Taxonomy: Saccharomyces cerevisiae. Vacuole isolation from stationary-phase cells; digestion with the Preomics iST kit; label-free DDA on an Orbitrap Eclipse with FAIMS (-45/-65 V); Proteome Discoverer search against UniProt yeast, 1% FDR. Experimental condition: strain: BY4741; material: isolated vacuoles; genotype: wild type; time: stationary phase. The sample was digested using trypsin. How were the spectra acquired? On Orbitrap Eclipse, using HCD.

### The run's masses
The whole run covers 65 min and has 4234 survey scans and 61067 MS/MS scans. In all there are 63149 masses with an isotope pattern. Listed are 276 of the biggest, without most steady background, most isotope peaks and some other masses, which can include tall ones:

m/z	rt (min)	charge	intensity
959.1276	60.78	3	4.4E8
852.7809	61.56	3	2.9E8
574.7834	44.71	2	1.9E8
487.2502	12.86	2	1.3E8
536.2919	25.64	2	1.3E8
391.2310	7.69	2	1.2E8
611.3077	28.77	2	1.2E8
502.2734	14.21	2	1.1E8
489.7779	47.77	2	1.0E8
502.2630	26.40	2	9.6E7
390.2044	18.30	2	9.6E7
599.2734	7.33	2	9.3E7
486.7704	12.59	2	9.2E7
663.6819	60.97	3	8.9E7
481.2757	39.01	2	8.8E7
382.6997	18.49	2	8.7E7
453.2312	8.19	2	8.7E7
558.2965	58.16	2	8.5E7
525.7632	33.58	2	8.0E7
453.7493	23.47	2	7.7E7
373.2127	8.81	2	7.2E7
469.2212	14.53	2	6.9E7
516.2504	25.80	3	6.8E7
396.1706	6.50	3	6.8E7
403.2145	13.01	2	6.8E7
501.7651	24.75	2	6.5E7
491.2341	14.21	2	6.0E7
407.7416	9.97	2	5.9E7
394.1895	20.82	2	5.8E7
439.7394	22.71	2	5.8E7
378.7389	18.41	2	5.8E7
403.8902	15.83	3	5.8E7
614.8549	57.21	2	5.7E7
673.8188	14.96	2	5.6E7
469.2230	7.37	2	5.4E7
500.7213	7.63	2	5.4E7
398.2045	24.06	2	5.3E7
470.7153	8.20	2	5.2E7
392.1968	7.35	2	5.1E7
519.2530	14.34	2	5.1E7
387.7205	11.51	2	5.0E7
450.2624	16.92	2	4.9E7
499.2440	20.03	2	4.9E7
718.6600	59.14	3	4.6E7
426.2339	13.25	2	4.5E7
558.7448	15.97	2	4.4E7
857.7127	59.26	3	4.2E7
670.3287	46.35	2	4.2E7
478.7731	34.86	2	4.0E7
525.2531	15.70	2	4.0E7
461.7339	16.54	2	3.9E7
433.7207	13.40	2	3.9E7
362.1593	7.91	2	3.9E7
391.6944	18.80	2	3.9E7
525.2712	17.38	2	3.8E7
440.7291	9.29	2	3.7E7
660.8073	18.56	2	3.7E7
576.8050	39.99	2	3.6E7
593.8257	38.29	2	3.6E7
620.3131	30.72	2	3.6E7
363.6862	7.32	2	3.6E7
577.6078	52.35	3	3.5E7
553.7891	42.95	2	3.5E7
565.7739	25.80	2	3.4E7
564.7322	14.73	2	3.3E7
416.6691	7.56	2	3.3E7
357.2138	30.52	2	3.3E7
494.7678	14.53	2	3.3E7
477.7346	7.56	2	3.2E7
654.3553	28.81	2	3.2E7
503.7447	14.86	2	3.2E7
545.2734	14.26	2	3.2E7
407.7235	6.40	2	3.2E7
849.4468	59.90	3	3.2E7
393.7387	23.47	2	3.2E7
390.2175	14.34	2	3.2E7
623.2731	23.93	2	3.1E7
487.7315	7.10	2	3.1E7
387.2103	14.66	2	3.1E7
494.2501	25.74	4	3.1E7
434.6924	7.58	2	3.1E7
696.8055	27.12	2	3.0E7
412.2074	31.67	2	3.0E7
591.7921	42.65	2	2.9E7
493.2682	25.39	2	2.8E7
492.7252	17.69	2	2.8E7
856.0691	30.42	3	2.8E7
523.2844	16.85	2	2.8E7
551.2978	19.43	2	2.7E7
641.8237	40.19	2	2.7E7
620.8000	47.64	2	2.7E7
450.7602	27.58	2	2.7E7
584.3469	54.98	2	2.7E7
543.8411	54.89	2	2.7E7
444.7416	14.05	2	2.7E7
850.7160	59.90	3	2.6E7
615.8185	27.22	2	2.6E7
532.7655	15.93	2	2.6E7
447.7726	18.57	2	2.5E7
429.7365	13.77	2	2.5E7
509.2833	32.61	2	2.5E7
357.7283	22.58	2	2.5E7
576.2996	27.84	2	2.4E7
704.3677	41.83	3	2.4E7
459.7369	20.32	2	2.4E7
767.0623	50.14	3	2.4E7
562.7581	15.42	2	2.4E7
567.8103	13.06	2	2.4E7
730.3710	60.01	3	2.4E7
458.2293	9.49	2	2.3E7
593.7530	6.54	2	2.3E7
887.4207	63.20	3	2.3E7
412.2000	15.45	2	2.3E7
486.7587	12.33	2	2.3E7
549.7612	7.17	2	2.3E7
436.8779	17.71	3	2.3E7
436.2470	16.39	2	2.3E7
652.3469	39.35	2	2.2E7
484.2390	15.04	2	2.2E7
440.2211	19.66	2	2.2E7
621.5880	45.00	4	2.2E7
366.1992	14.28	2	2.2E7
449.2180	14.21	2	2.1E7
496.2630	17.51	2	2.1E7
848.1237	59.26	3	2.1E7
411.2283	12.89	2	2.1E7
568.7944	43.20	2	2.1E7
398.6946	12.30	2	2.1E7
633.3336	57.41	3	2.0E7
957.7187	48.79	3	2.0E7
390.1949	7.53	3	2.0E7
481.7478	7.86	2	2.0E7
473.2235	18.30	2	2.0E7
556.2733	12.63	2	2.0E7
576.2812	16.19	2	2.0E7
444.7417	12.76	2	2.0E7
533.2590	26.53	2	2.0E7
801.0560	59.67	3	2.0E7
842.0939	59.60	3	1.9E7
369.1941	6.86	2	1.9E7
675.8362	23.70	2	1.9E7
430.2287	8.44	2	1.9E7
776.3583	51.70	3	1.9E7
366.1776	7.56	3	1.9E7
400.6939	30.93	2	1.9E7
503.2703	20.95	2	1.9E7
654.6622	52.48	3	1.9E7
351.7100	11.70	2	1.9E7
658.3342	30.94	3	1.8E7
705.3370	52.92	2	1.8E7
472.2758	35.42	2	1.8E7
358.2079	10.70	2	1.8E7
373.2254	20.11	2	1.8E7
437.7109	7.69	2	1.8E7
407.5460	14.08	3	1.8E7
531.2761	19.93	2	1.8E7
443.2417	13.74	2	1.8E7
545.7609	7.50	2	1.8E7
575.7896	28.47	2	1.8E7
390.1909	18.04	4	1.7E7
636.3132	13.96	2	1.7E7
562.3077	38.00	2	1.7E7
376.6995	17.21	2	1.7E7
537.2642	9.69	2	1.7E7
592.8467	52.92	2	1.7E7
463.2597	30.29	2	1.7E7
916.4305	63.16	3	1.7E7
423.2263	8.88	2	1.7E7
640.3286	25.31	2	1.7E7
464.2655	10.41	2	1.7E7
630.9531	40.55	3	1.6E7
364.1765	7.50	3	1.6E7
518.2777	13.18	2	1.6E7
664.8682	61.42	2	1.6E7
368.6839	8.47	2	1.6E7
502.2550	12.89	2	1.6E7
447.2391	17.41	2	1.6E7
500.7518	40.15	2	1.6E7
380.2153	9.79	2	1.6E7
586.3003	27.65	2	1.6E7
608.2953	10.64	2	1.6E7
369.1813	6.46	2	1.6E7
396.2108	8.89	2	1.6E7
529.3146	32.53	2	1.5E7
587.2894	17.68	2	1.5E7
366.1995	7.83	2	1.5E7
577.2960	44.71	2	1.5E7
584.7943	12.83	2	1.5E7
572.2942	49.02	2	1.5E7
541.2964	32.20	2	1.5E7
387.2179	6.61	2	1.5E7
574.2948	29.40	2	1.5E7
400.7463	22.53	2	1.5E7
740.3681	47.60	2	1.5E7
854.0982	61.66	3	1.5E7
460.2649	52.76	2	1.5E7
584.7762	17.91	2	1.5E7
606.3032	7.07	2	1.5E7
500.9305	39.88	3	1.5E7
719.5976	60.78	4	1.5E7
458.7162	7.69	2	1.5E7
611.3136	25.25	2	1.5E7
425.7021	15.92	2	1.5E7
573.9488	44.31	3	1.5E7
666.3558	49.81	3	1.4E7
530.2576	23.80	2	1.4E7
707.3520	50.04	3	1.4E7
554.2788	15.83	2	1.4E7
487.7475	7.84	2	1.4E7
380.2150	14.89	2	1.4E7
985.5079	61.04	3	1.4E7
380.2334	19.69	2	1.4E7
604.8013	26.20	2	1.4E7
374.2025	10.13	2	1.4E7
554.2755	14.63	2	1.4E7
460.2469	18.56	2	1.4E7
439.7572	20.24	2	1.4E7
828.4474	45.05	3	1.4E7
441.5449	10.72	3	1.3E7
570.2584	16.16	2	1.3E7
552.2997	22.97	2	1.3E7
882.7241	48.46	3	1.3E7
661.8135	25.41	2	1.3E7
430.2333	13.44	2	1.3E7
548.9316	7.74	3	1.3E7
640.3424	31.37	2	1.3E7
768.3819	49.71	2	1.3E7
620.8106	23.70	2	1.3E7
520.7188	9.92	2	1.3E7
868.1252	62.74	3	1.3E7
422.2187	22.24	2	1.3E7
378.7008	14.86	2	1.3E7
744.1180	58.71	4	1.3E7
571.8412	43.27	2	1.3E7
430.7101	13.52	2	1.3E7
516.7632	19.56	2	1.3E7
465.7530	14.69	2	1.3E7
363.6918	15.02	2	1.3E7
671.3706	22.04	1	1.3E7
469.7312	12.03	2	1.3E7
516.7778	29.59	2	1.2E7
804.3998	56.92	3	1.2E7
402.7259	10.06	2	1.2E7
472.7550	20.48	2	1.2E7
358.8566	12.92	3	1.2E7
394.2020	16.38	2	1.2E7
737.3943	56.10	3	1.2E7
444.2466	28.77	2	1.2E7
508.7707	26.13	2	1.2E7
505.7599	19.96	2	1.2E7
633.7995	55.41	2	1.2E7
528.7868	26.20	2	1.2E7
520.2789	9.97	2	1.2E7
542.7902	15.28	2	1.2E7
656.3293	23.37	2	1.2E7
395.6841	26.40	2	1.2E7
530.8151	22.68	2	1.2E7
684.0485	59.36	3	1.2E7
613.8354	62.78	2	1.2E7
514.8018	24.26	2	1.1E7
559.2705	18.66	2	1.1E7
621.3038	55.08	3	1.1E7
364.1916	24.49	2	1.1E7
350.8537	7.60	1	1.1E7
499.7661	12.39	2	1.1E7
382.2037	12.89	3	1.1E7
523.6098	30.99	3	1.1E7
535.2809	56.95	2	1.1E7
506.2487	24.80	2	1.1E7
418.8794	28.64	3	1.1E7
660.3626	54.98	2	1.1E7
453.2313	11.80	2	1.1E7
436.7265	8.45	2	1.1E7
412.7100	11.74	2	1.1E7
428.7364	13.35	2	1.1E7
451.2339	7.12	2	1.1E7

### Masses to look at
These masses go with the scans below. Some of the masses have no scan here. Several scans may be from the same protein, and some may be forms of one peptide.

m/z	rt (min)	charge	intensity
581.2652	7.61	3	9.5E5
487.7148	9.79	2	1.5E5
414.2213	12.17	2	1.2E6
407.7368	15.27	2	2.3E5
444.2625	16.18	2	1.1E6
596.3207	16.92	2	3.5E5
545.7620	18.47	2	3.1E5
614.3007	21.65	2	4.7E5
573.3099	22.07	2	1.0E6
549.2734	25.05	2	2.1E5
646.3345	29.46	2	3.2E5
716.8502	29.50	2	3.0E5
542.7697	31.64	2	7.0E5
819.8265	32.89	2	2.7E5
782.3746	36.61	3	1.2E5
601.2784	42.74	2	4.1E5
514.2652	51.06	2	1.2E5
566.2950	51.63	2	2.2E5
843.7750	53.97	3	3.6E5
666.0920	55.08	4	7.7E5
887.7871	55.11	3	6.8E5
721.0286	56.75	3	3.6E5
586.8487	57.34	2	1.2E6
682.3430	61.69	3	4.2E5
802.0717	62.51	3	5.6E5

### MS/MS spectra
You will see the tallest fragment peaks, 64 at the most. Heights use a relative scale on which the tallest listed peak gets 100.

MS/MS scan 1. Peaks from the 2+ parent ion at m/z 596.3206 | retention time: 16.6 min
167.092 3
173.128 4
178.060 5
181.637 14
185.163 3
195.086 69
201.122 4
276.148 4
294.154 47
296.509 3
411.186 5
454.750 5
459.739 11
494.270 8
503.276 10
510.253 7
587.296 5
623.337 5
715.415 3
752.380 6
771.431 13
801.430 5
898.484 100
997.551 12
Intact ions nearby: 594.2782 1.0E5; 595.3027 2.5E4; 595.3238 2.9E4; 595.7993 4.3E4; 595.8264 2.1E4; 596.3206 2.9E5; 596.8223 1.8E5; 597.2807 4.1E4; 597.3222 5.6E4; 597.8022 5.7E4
Fragment assignments:
801.430 y7
898.484 y8 +P
997.551 y9 +V
195.086 b2 +GH
294.154 b3 +V
276.148 b3-H2O
167.092 a2
411.186 internal PPTD
510.253 internal PPTDV
623.337 internal PPTDVI
Suggested sequence: GHVPPTDVIEK
Est. probability: 90%

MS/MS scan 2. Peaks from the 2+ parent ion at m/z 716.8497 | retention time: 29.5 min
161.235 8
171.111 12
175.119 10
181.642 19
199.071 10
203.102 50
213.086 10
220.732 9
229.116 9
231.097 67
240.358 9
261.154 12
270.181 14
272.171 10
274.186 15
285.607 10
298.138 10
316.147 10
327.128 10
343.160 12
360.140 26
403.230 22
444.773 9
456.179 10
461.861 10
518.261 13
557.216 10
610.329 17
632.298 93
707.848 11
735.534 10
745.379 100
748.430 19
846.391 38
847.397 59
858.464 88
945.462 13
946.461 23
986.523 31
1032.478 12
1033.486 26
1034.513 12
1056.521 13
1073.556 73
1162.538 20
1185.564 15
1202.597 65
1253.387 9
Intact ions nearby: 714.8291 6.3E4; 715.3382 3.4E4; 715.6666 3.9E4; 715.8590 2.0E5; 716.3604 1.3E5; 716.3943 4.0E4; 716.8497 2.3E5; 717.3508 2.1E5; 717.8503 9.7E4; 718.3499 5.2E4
Fragment assignments:
175.119 y1 +R
274.186 y2 +V
403.230 y3 +E
518.261 y4 +D
632.298 y5 +N
745.379 y6 +L
858.464 y7 +L
986.523 y8 +Q
1073.556 y9 +S
1202.597 y10 +E
231.097 b2 +TE
360.140 b3 +E
1056.521 y9-NH3
1185.564 y10-NH3
213.086 b2-H2O
557.216 b5-H2O
203.102 a2
707.848 parent-H2O²⁺
229.116 internal EV
343.160 internal LND
Suggested sequence: TEESQLLNDEVR
Est. probability: 99%

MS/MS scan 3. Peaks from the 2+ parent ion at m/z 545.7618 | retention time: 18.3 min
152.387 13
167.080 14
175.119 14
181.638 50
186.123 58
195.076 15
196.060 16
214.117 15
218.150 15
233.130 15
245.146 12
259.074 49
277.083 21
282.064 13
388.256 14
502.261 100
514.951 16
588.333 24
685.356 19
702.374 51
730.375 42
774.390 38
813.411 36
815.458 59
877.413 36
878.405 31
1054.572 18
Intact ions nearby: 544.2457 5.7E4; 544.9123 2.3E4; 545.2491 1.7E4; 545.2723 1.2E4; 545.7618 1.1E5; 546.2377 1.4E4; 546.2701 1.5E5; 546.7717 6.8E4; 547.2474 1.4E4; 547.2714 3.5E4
Fragment assignments:
175.119 y1 +R
502.261 y4 +PTE
730.375 y6 +ID
877.413 y7 +M(ox)
214.117 b2 +NV
813.411 y7-CH4SO
186.123 a2
Suggested sequence: NVM(ox)IDPTER
Est. probability: 99%

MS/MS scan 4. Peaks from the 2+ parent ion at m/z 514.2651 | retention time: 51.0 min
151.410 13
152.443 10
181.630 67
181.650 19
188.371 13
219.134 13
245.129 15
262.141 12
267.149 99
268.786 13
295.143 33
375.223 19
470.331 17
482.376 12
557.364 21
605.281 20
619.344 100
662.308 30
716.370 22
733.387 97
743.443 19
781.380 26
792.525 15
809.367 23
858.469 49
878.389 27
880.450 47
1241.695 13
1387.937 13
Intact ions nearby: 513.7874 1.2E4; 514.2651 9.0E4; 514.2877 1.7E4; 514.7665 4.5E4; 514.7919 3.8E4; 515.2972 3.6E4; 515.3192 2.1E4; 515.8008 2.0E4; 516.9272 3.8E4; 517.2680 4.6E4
Fragment assignments:
262.141 y2 +DK
375.223 y3 +I
619.344 y5 +PF
733.387 y6 +N
880.450 y7 +F
295.143 b2 +FF
267.149 a2
245.129 internal PF
Suggested sequence: FFNPFIDK
Est. probability: 99%

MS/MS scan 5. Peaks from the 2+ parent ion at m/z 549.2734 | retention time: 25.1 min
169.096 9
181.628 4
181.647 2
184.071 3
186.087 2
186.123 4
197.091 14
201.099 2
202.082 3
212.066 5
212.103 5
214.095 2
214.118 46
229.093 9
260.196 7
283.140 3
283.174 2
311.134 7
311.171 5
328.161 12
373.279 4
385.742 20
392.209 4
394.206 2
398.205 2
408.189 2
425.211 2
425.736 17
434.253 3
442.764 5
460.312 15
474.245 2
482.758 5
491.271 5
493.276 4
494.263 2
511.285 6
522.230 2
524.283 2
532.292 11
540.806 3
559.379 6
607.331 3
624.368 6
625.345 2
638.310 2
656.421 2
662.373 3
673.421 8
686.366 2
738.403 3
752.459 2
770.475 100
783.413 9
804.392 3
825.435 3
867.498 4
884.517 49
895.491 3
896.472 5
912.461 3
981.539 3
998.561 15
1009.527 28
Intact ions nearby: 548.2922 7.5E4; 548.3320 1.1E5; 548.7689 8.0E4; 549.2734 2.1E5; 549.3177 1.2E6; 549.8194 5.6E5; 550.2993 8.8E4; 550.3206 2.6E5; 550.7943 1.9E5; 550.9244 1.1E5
Fragment assignments:
260.196 y2 +LK
373.279 y3 +L
460.312 y4 +S
662.373 y6 +SD
825.435 y7 +Y
896.472 y8 +A
202.082 b2 +SN
184.071 b2-H2O
Suggested sequence: SNAYSDSLLK
Est. probability: 70%
Not ruled out: another sequence or form, probability 30%

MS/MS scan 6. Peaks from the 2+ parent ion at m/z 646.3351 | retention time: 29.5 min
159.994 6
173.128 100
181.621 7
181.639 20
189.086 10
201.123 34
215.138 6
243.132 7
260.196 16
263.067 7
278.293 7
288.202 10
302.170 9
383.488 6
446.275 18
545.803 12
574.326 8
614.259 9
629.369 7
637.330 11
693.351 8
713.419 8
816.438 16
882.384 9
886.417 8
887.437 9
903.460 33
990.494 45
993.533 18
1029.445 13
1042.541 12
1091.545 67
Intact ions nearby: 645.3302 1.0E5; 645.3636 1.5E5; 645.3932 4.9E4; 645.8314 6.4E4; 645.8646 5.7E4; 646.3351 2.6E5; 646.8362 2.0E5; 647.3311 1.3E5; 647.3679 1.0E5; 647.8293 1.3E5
Fragment assignments:
260.196 y2 +LK
446.275 y3 +W
816.438 y6 +NQQ
903.460 y7 +S
990.494 y8 +S
1091.545 y9 +T
201.123 b2 +SL
302.170 b3 +T
173.128 a2
637.330 parent-H2O²⁺
189.086 internal TS
215.138 internal LT
Suggested sequence: SLTSSNQQWLK
Est. probability: 99%

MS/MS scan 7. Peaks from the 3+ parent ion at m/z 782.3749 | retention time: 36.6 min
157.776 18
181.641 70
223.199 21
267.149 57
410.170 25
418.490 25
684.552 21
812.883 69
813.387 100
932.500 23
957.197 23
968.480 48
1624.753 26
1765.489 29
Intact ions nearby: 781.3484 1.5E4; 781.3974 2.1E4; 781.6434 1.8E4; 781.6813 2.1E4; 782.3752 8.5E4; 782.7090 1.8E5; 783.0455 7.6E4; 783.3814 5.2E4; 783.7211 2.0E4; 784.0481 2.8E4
Fragment assignments:
1624.753 y15
812.883 y15²⁺
968.480 y18²⁺ +PTL
410.170 b3 +FFD
267.149 a2
813.387 y15²⁺ isotope
Suggested sequence: FFDPTLPASNSSIANENHQQK
Est. probability: 60%
Not ruled out: another sequence or form, probability 40%

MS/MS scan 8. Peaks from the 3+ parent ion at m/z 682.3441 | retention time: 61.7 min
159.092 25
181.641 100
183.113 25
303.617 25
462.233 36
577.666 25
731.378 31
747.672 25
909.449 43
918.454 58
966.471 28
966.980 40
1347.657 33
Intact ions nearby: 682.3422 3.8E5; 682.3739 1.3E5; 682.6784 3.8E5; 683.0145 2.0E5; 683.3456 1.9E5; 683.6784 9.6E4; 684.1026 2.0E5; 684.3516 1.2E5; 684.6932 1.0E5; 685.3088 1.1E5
Fragment assignments:
462.233 y3 +WEK
918.454 y7
1347.657 y10 +DWK
909.449 y14²⁺
966.471 y15²⁺ +N
159.092 imm(W)
966.980 y15²⁺ isotope
Suggested sequence: LNDEILDWKDIIDWEK
Est. probability: 90%

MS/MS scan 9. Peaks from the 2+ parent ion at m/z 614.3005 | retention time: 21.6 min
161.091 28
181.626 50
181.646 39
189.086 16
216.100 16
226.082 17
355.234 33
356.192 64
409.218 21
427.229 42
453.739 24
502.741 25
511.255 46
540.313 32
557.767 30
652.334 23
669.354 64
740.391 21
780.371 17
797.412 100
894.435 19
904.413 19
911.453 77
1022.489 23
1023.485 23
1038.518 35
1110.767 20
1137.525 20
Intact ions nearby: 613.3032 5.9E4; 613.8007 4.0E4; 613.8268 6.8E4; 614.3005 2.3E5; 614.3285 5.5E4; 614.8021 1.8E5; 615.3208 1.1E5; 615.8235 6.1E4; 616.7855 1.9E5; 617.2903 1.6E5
Fragment assignments:
356.192 y3 +HSL
427.229 y4 +A
540.313 y5 +I
669.354 y6 +E
740.391 y7 +A
797.412 y8 +G
911.453 y9 +N
189.086 b2 +TS
409.218 y4-H2O
894.435 y9-NH3
1022.489 y10-NH3
511.255 y10-H2O²⁺
161.091 a2
1023.485 y10-NH3 isotope
Suggested sequence: TSQNGAEIAHSL
Est. probability: 99%

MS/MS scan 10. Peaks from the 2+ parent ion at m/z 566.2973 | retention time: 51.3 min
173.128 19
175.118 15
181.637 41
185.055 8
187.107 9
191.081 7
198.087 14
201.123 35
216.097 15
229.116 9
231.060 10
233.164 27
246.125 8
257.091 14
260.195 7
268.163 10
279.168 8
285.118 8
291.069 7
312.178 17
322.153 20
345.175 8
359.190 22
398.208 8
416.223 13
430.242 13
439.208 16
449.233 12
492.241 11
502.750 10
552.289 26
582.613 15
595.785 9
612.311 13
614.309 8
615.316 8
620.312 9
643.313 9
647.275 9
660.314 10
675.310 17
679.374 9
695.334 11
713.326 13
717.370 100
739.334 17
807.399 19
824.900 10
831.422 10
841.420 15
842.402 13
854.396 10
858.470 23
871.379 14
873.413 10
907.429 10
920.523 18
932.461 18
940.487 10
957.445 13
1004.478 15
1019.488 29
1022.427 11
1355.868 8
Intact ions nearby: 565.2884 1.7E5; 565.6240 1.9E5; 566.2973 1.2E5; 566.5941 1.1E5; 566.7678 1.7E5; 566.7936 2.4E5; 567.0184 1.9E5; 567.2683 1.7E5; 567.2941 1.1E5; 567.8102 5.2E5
Fragment assignments: none made
Suggested sequence: no reliable match

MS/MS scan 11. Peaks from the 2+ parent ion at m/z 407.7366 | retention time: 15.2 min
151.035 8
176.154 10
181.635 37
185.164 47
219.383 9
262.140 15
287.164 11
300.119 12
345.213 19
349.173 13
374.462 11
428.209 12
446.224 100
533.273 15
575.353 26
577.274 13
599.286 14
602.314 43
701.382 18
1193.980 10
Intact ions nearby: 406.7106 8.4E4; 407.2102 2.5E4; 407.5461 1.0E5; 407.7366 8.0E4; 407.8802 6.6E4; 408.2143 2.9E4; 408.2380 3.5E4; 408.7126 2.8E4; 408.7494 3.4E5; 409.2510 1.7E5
Fragment assignments:
262.140 y2 +DK
349.173 y3 +S
446.224 y4 +P
602.314 y6 +GV
701.382 y7 +V
428.209 y4-H2O
185.164 a2
300.119 internal PSD
Suggested sequence: IVGVPSDK
Est. probability: 99%

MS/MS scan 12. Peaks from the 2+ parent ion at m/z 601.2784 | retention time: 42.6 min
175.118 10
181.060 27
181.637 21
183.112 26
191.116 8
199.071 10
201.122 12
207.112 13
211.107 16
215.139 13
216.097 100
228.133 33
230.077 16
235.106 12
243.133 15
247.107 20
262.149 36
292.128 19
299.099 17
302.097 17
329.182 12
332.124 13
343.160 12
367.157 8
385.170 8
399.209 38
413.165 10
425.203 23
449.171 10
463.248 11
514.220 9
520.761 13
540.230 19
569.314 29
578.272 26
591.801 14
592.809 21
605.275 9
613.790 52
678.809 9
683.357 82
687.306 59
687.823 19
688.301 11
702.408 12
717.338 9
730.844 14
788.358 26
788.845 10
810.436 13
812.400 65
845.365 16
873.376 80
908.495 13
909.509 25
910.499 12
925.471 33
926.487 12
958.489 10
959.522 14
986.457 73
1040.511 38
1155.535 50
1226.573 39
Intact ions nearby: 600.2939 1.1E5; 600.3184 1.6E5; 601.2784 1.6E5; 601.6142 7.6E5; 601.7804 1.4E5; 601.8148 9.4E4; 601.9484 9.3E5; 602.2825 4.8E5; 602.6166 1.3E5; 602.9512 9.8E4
Fragment assignments:
425.203 y3 +YDK
540.230 y4 +D
873.376 y6 +WF
986.457 y7 +I
216.097 b2 +SQ
329.182 b3 +I
199.071 b2-NH3
Suggested sequence: SQIWFDYDK
Est. probability: 99%

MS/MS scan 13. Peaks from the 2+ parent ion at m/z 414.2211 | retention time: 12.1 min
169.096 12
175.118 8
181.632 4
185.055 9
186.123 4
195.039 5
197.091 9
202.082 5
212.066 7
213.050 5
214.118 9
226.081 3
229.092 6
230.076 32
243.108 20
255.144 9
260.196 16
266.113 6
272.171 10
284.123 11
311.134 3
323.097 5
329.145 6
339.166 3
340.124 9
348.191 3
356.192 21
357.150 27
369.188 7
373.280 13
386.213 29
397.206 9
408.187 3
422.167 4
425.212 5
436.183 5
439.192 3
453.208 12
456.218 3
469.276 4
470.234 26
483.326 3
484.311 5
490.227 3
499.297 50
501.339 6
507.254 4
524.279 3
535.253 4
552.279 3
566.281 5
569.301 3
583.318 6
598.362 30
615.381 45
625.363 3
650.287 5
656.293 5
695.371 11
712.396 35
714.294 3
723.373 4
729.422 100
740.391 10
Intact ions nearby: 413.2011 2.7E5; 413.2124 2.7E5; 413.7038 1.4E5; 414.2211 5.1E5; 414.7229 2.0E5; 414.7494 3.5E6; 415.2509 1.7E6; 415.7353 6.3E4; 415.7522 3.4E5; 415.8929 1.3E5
Fragment assignments:
175.118 y1 +R
272.171 y2 +P
386.213 y3 +N
499.297 y4 +I
598.362 y5 +V
230.076 b2 +DN
329.145 b3 +V
255.144 y2-NH3
369.188 y3-NH3
348.191 y6-NH3²⁺
212.066 b2-H2O
213.050 b2-NH3
311.134 b3-H2O
202.082 a2
Suggested sequence: DNVINPR
Est. probability: 99%
Likely co-fragmented peptide: VNNQLIK [z=2] - b2 214.118, y2 260.196, y3 373.280, b4 456.218, y4 501.339, b5 569.301, y5 615.381, y6 729.422

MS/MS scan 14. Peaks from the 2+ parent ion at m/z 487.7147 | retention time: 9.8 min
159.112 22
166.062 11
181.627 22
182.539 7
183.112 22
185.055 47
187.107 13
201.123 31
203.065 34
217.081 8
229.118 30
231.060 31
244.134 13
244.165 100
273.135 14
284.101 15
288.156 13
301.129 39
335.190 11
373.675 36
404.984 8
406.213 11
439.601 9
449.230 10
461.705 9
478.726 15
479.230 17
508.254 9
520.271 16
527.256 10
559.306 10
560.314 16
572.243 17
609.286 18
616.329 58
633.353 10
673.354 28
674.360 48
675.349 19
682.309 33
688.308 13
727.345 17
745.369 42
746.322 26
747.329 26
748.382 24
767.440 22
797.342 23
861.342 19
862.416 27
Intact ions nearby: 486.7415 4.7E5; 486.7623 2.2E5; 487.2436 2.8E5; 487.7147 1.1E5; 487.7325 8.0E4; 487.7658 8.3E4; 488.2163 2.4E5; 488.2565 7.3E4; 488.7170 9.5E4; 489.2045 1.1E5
Fragment assignments:
572.243 y4
746.322 y6 +SS
861.342 y7 +D
229.118 b2 +LD
508.254 y4-CH4SO
797.342 y7-CH4SO
201.123 a2
288.156 a3
Suggested sequence: LDSSYSM(ox)R
Est. probability: 40%
Not ruled out: another sequence or form, probability 60%

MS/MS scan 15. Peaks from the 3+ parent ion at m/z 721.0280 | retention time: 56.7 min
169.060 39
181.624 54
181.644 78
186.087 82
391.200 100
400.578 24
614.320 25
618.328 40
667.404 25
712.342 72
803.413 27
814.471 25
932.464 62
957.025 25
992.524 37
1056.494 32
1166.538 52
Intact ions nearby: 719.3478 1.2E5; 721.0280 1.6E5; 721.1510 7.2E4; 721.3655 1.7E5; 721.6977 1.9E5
Fragment assignments:
391.200 y3 +PM(ox)K
618.328 y5 +NL
992.524 y8 +NFL
186.087 b2 +GQ
169.060 b2-NH3
Suggested sequence: GQIDLYHNDINFLNLPM(ox)K
Est. probability: 90%

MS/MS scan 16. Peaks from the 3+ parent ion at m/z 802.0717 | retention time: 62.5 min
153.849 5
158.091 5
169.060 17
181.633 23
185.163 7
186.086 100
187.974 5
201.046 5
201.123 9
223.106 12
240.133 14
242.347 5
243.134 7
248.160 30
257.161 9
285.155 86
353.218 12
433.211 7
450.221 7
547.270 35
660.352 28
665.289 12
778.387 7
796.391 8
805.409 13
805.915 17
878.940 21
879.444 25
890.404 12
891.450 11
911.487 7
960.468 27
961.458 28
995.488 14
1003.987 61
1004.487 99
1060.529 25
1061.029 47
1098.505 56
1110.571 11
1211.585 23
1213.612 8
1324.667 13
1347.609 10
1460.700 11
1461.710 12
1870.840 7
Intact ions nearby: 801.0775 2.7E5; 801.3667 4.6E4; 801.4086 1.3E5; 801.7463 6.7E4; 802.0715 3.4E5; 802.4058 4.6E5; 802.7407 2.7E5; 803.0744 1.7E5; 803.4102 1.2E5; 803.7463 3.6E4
Fragment assignments:
248.160 y2 +TK
450.221 y4 +SD
547.270 y5 +P
660.352 y6 +L
890.404 y8 +DD
1098.505 y10 +HA
1211.585 y11 +I
1324.667 y12 +L
805.409 y15²⁺ +GDL
878.940 y16²⁺ +F
960.468 y17²⁺ +Y
1003.987 y18²⁺ +S
1060.529 y19²⁺ +I
778.387 y21³⁺ +NV
186.086 b2 +AN
285.155 b3 +V
169.060 b2-NH3
158.091 a2
257.161 a3
796.391 parent-NH3³⁺
201.123 internal IS
805.915 y15²⁺ isotope
879.444 y16²⁺ isotope
1004.487 y18²⁺ isotope
1061.029 y19²⁺ isotope
Suggested sequence: ANVISYFGDLLIHADDLPSDTK
Est. probability: 99%

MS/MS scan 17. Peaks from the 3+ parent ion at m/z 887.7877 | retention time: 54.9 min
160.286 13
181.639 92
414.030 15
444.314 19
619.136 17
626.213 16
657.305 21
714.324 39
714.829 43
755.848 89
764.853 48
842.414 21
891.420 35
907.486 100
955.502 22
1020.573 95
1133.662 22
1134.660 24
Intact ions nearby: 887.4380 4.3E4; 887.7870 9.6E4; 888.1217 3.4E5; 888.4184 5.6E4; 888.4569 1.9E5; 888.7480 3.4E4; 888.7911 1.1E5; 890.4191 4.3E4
Fragment assignments:
444.314 y4
907.486 y8
1020.573 y9 +L
1133.662 y10 +L
842.414 b7
955.502 b8 +I
657.305 b11²⁺ +NED
714.324 b12²⁺ +N
764.853 b13²⁺ +T
755.848 b13-H2O²⁺
714.829 b12²⁺ isotope
1134.660 y10 isotope
Suggested sequence: PLIEHHDINEDNTLLGNYEALIK
Est. probability: 90%

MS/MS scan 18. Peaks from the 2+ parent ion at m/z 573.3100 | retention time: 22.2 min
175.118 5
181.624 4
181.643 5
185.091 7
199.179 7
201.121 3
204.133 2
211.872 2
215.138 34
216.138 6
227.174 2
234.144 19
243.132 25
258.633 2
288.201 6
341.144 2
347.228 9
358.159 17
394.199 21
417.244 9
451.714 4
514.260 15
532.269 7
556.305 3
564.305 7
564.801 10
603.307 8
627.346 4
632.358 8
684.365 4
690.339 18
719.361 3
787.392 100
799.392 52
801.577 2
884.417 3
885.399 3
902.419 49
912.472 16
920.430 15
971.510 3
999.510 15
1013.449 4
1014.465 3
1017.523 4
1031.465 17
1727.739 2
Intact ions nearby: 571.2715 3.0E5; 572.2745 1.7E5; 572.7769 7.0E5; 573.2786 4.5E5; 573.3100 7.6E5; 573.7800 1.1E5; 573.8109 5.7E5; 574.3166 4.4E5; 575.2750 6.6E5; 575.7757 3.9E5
Fragment assignments:
234.144 y2 +SK
347.228 y3 +L
632.358 y6 +IGD
514.260 b4
627.346 b5 +I
684.365 b6 +G
799.392 b7 +D
912.472 b8 +L
999.510 b9 +S
971.510 y9-H2O
564.305 parent-H2O²⁺
564.801 parent-NH3²⁺
358.159 internal IED
Suggested sequence: RIEDIGDLSK
Est. probability: 99%

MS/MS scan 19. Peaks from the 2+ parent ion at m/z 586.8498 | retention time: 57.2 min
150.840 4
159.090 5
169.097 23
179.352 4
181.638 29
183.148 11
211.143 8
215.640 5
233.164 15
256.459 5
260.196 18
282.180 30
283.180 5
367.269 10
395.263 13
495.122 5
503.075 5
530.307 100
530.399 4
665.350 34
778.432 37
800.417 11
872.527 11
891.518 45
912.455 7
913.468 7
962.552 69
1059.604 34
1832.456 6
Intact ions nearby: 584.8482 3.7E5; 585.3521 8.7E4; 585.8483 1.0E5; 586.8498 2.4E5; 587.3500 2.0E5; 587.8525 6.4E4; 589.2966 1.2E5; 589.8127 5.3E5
Fragment assignments:
260.196 y2 +IK
665.350 y5 +FEE
778.432 y6 +I
891.518 y7 +L
962.552 y8 +A
1059.604 y9 +P
530.307 y9²⁺
211.143 b2 +IP
282.180 b3 +A
395.263 b4 +L
183.148 a2
367.269 a4
169.097 internal PA
Suggested sequence: IPALIFEEIK
Est. probability: 99%

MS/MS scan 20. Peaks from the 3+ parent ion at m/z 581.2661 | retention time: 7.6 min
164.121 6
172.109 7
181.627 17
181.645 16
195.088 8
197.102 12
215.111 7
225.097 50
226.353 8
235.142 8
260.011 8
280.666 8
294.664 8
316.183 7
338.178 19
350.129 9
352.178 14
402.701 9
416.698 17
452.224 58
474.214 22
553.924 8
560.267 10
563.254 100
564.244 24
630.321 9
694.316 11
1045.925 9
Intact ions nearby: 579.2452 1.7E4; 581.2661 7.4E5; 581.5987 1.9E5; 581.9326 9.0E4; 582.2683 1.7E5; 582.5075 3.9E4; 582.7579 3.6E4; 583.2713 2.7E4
Fragment assignments:
694.316 y6
225.097 b2 +SH
338.178 b3 +I
294.664 b5²⁺ +LH
352.178 b6²⁺ +D
416.698 b7²⁺ +E
474.214 b8²⁺ +D
630.321 y6-CH4SO
197.102 a2
Suggested sequence: SHILHDEDTGNTQM(ox)K
Est. probability: 99%

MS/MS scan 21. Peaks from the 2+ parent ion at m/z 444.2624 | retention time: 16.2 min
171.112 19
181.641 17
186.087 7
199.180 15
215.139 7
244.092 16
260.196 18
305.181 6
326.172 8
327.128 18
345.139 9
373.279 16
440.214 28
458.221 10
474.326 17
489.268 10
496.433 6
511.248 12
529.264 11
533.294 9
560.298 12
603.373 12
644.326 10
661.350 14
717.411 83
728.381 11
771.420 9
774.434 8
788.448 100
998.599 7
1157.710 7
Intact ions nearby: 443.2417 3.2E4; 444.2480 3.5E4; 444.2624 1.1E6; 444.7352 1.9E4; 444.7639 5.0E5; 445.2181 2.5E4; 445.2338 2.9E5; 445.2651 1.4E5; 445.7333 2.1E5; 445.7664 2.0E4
Fragment assignments:
260.196 y2 +IK
373.279 y3 +L
474.326 y4 +T
603.373 y5 +E
717.411 y6 +N
788.448 y7 +A
171.112 b2 +VA
771.420 y7-NH3
186.087 internal AN
215.139 internal TL
244.092 internal NE
327.128 internal NET-H2O
345.139 internal NET
458.221 internal NETL
Suggested sequence: VANETLIK
Est. probability: 99%

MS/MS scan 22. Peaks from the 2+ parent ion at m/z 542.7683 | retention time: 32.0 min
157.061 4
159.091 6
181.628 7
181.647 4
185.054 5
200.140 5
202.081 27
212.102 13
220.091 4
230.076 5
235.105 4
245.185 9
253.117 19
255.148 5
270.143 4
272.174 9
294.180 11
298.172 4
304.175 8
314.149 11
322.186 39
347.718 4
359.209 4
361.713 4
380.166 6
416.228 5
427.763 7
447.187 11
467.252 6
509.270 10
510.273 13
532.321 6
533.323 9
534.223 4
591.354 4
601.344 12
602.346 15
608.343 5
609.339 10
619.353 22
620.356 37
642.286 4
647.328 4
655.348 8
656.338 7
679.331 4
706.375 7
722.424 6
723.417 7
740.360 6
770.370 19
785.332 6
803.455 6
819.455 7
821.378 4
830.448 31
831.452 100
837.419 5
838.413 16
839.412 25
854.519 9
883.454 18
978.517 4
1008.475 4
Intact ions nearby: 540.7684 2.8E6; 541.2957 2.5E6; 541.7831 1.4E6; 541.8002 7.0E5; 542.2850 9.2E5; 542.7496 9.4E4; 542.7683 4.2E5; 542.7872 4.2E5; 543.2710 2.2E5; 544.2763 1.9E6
Fragment assignments:
294.180 y2 +FK
655.348 y5 +M(ox)TI
770.370 y6 +D
883.454 y7 +L
202.081 b2 +SN
706.375 y6-CH4SO
819.455 y7-CH4SO
185.054 b2-NH3
Suggested sequence: SNLDM(ox)TIFK
Est. probability: 90%

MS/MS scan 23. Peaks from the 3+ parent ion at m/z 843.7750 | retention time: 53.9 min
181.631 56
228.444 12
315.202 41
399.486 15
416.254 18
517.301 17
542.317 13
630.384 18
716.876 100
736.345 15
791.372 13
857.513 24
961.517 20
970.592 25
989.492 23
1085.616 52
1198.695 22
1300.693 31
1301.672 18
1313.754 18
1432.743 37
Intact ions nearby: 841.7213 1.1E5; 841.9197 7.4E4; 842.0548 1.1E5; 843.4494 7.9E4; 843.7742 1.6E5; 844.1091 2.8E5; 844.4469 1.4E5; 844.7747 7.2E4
Fragment assignments:
315.202 y3 +PAK
416.254 y4 +T
517.301 y5 +T
630.384 y6 +I
857.513 y8 +NL
970.592 y9 +L
1085.616 y10 +D
1198.695 y11 +L
989.492 b9
Suggested sequence: GIYDKPSDLNNNLDLNLITTPAK
Est. probability: 90%

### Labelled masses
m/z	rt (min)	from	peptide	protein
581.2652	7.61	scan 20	SHILHDEDTGNTQM(ox)K	YLR173W
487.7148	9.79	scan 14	LDSSYSM(ox)R (only a guess)	NUP133, if the peptide is right
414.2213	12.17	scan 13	DNVINPR	GTR2
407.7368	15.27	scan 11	IVGVPSDK	PCT1
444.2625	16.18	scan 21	VANETLIK	YLR173W
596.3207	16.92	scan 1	GHVPPTDVIEK	YLR173W
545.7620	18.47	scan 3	NVM(ox)IDPTER	CKA2
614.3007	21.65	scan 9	TSQNGAEIAHSL	IVY1
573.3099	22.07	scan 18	RIEDIGDLSK	EGO2
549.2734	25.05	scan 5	SNAYSDSLLK (uncertain)	IVY1, if the peptide is right
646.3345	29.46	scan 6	SLTSSNQQWLK	AIM17
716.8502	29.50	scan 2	TEESQLLNDEVR	YLR173W
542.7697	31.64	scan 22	SNLDM(ox)TIFK	YLR173W
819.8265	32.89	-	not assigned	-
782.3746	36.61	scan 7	FFDPTLPASNSSIANENHQQK (uncertain)	BEM2, if the peptide is right
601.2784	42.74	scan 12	SQIWFDYDK	YLR173W
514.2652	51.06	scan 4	FFNPFIDK	PTC4
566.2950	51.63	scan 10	not assigned	-
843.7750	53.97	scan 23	GIYDKPSDLNNNLDLNLITTPAK	AIM17
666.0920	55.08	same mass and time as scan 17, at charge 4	PLIEHHDINEDNTLLGNYEALIK	AIM17
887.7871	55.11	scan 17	PLIEHHDINEDNTLLGNYEALIK	AIM17
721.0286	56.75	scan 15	GQIDLYHNDINFLNLPM(ox)K	YLR173W
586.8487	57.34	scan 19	IPALIFEEIK	CKA2
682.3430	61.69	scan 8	LNDEILDWKDIIDWEK	YLR173W
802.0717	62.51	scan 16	ANVISYFGDLLIHADDLPSDTK	BEM2

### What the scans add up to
- Scans 1, 2, 8, 12, 15, 20, 21 and 22: 8 peptides of Putative uncharacterized protein YLR173W (YLR173W, Q06247). These scans cover residues 24-35, 38-45, 77-87, 127-135, 236-244, 256-271, 506-523 and 530-544 of its 608 residues.
- Scans 3 and 19: 2 peptides of Casein kinase II subunit alpha' (CKA2, P19454). These scans cover residues 119-128 and 172-180 of its 339 residues.
- Scans 6, 17 and 23: 3 peptides of Probable oxidoreductase AIM17 (AIM17, P23180). These scans cover residues 322-344, 359-381 and 431-441 of its 465 residues.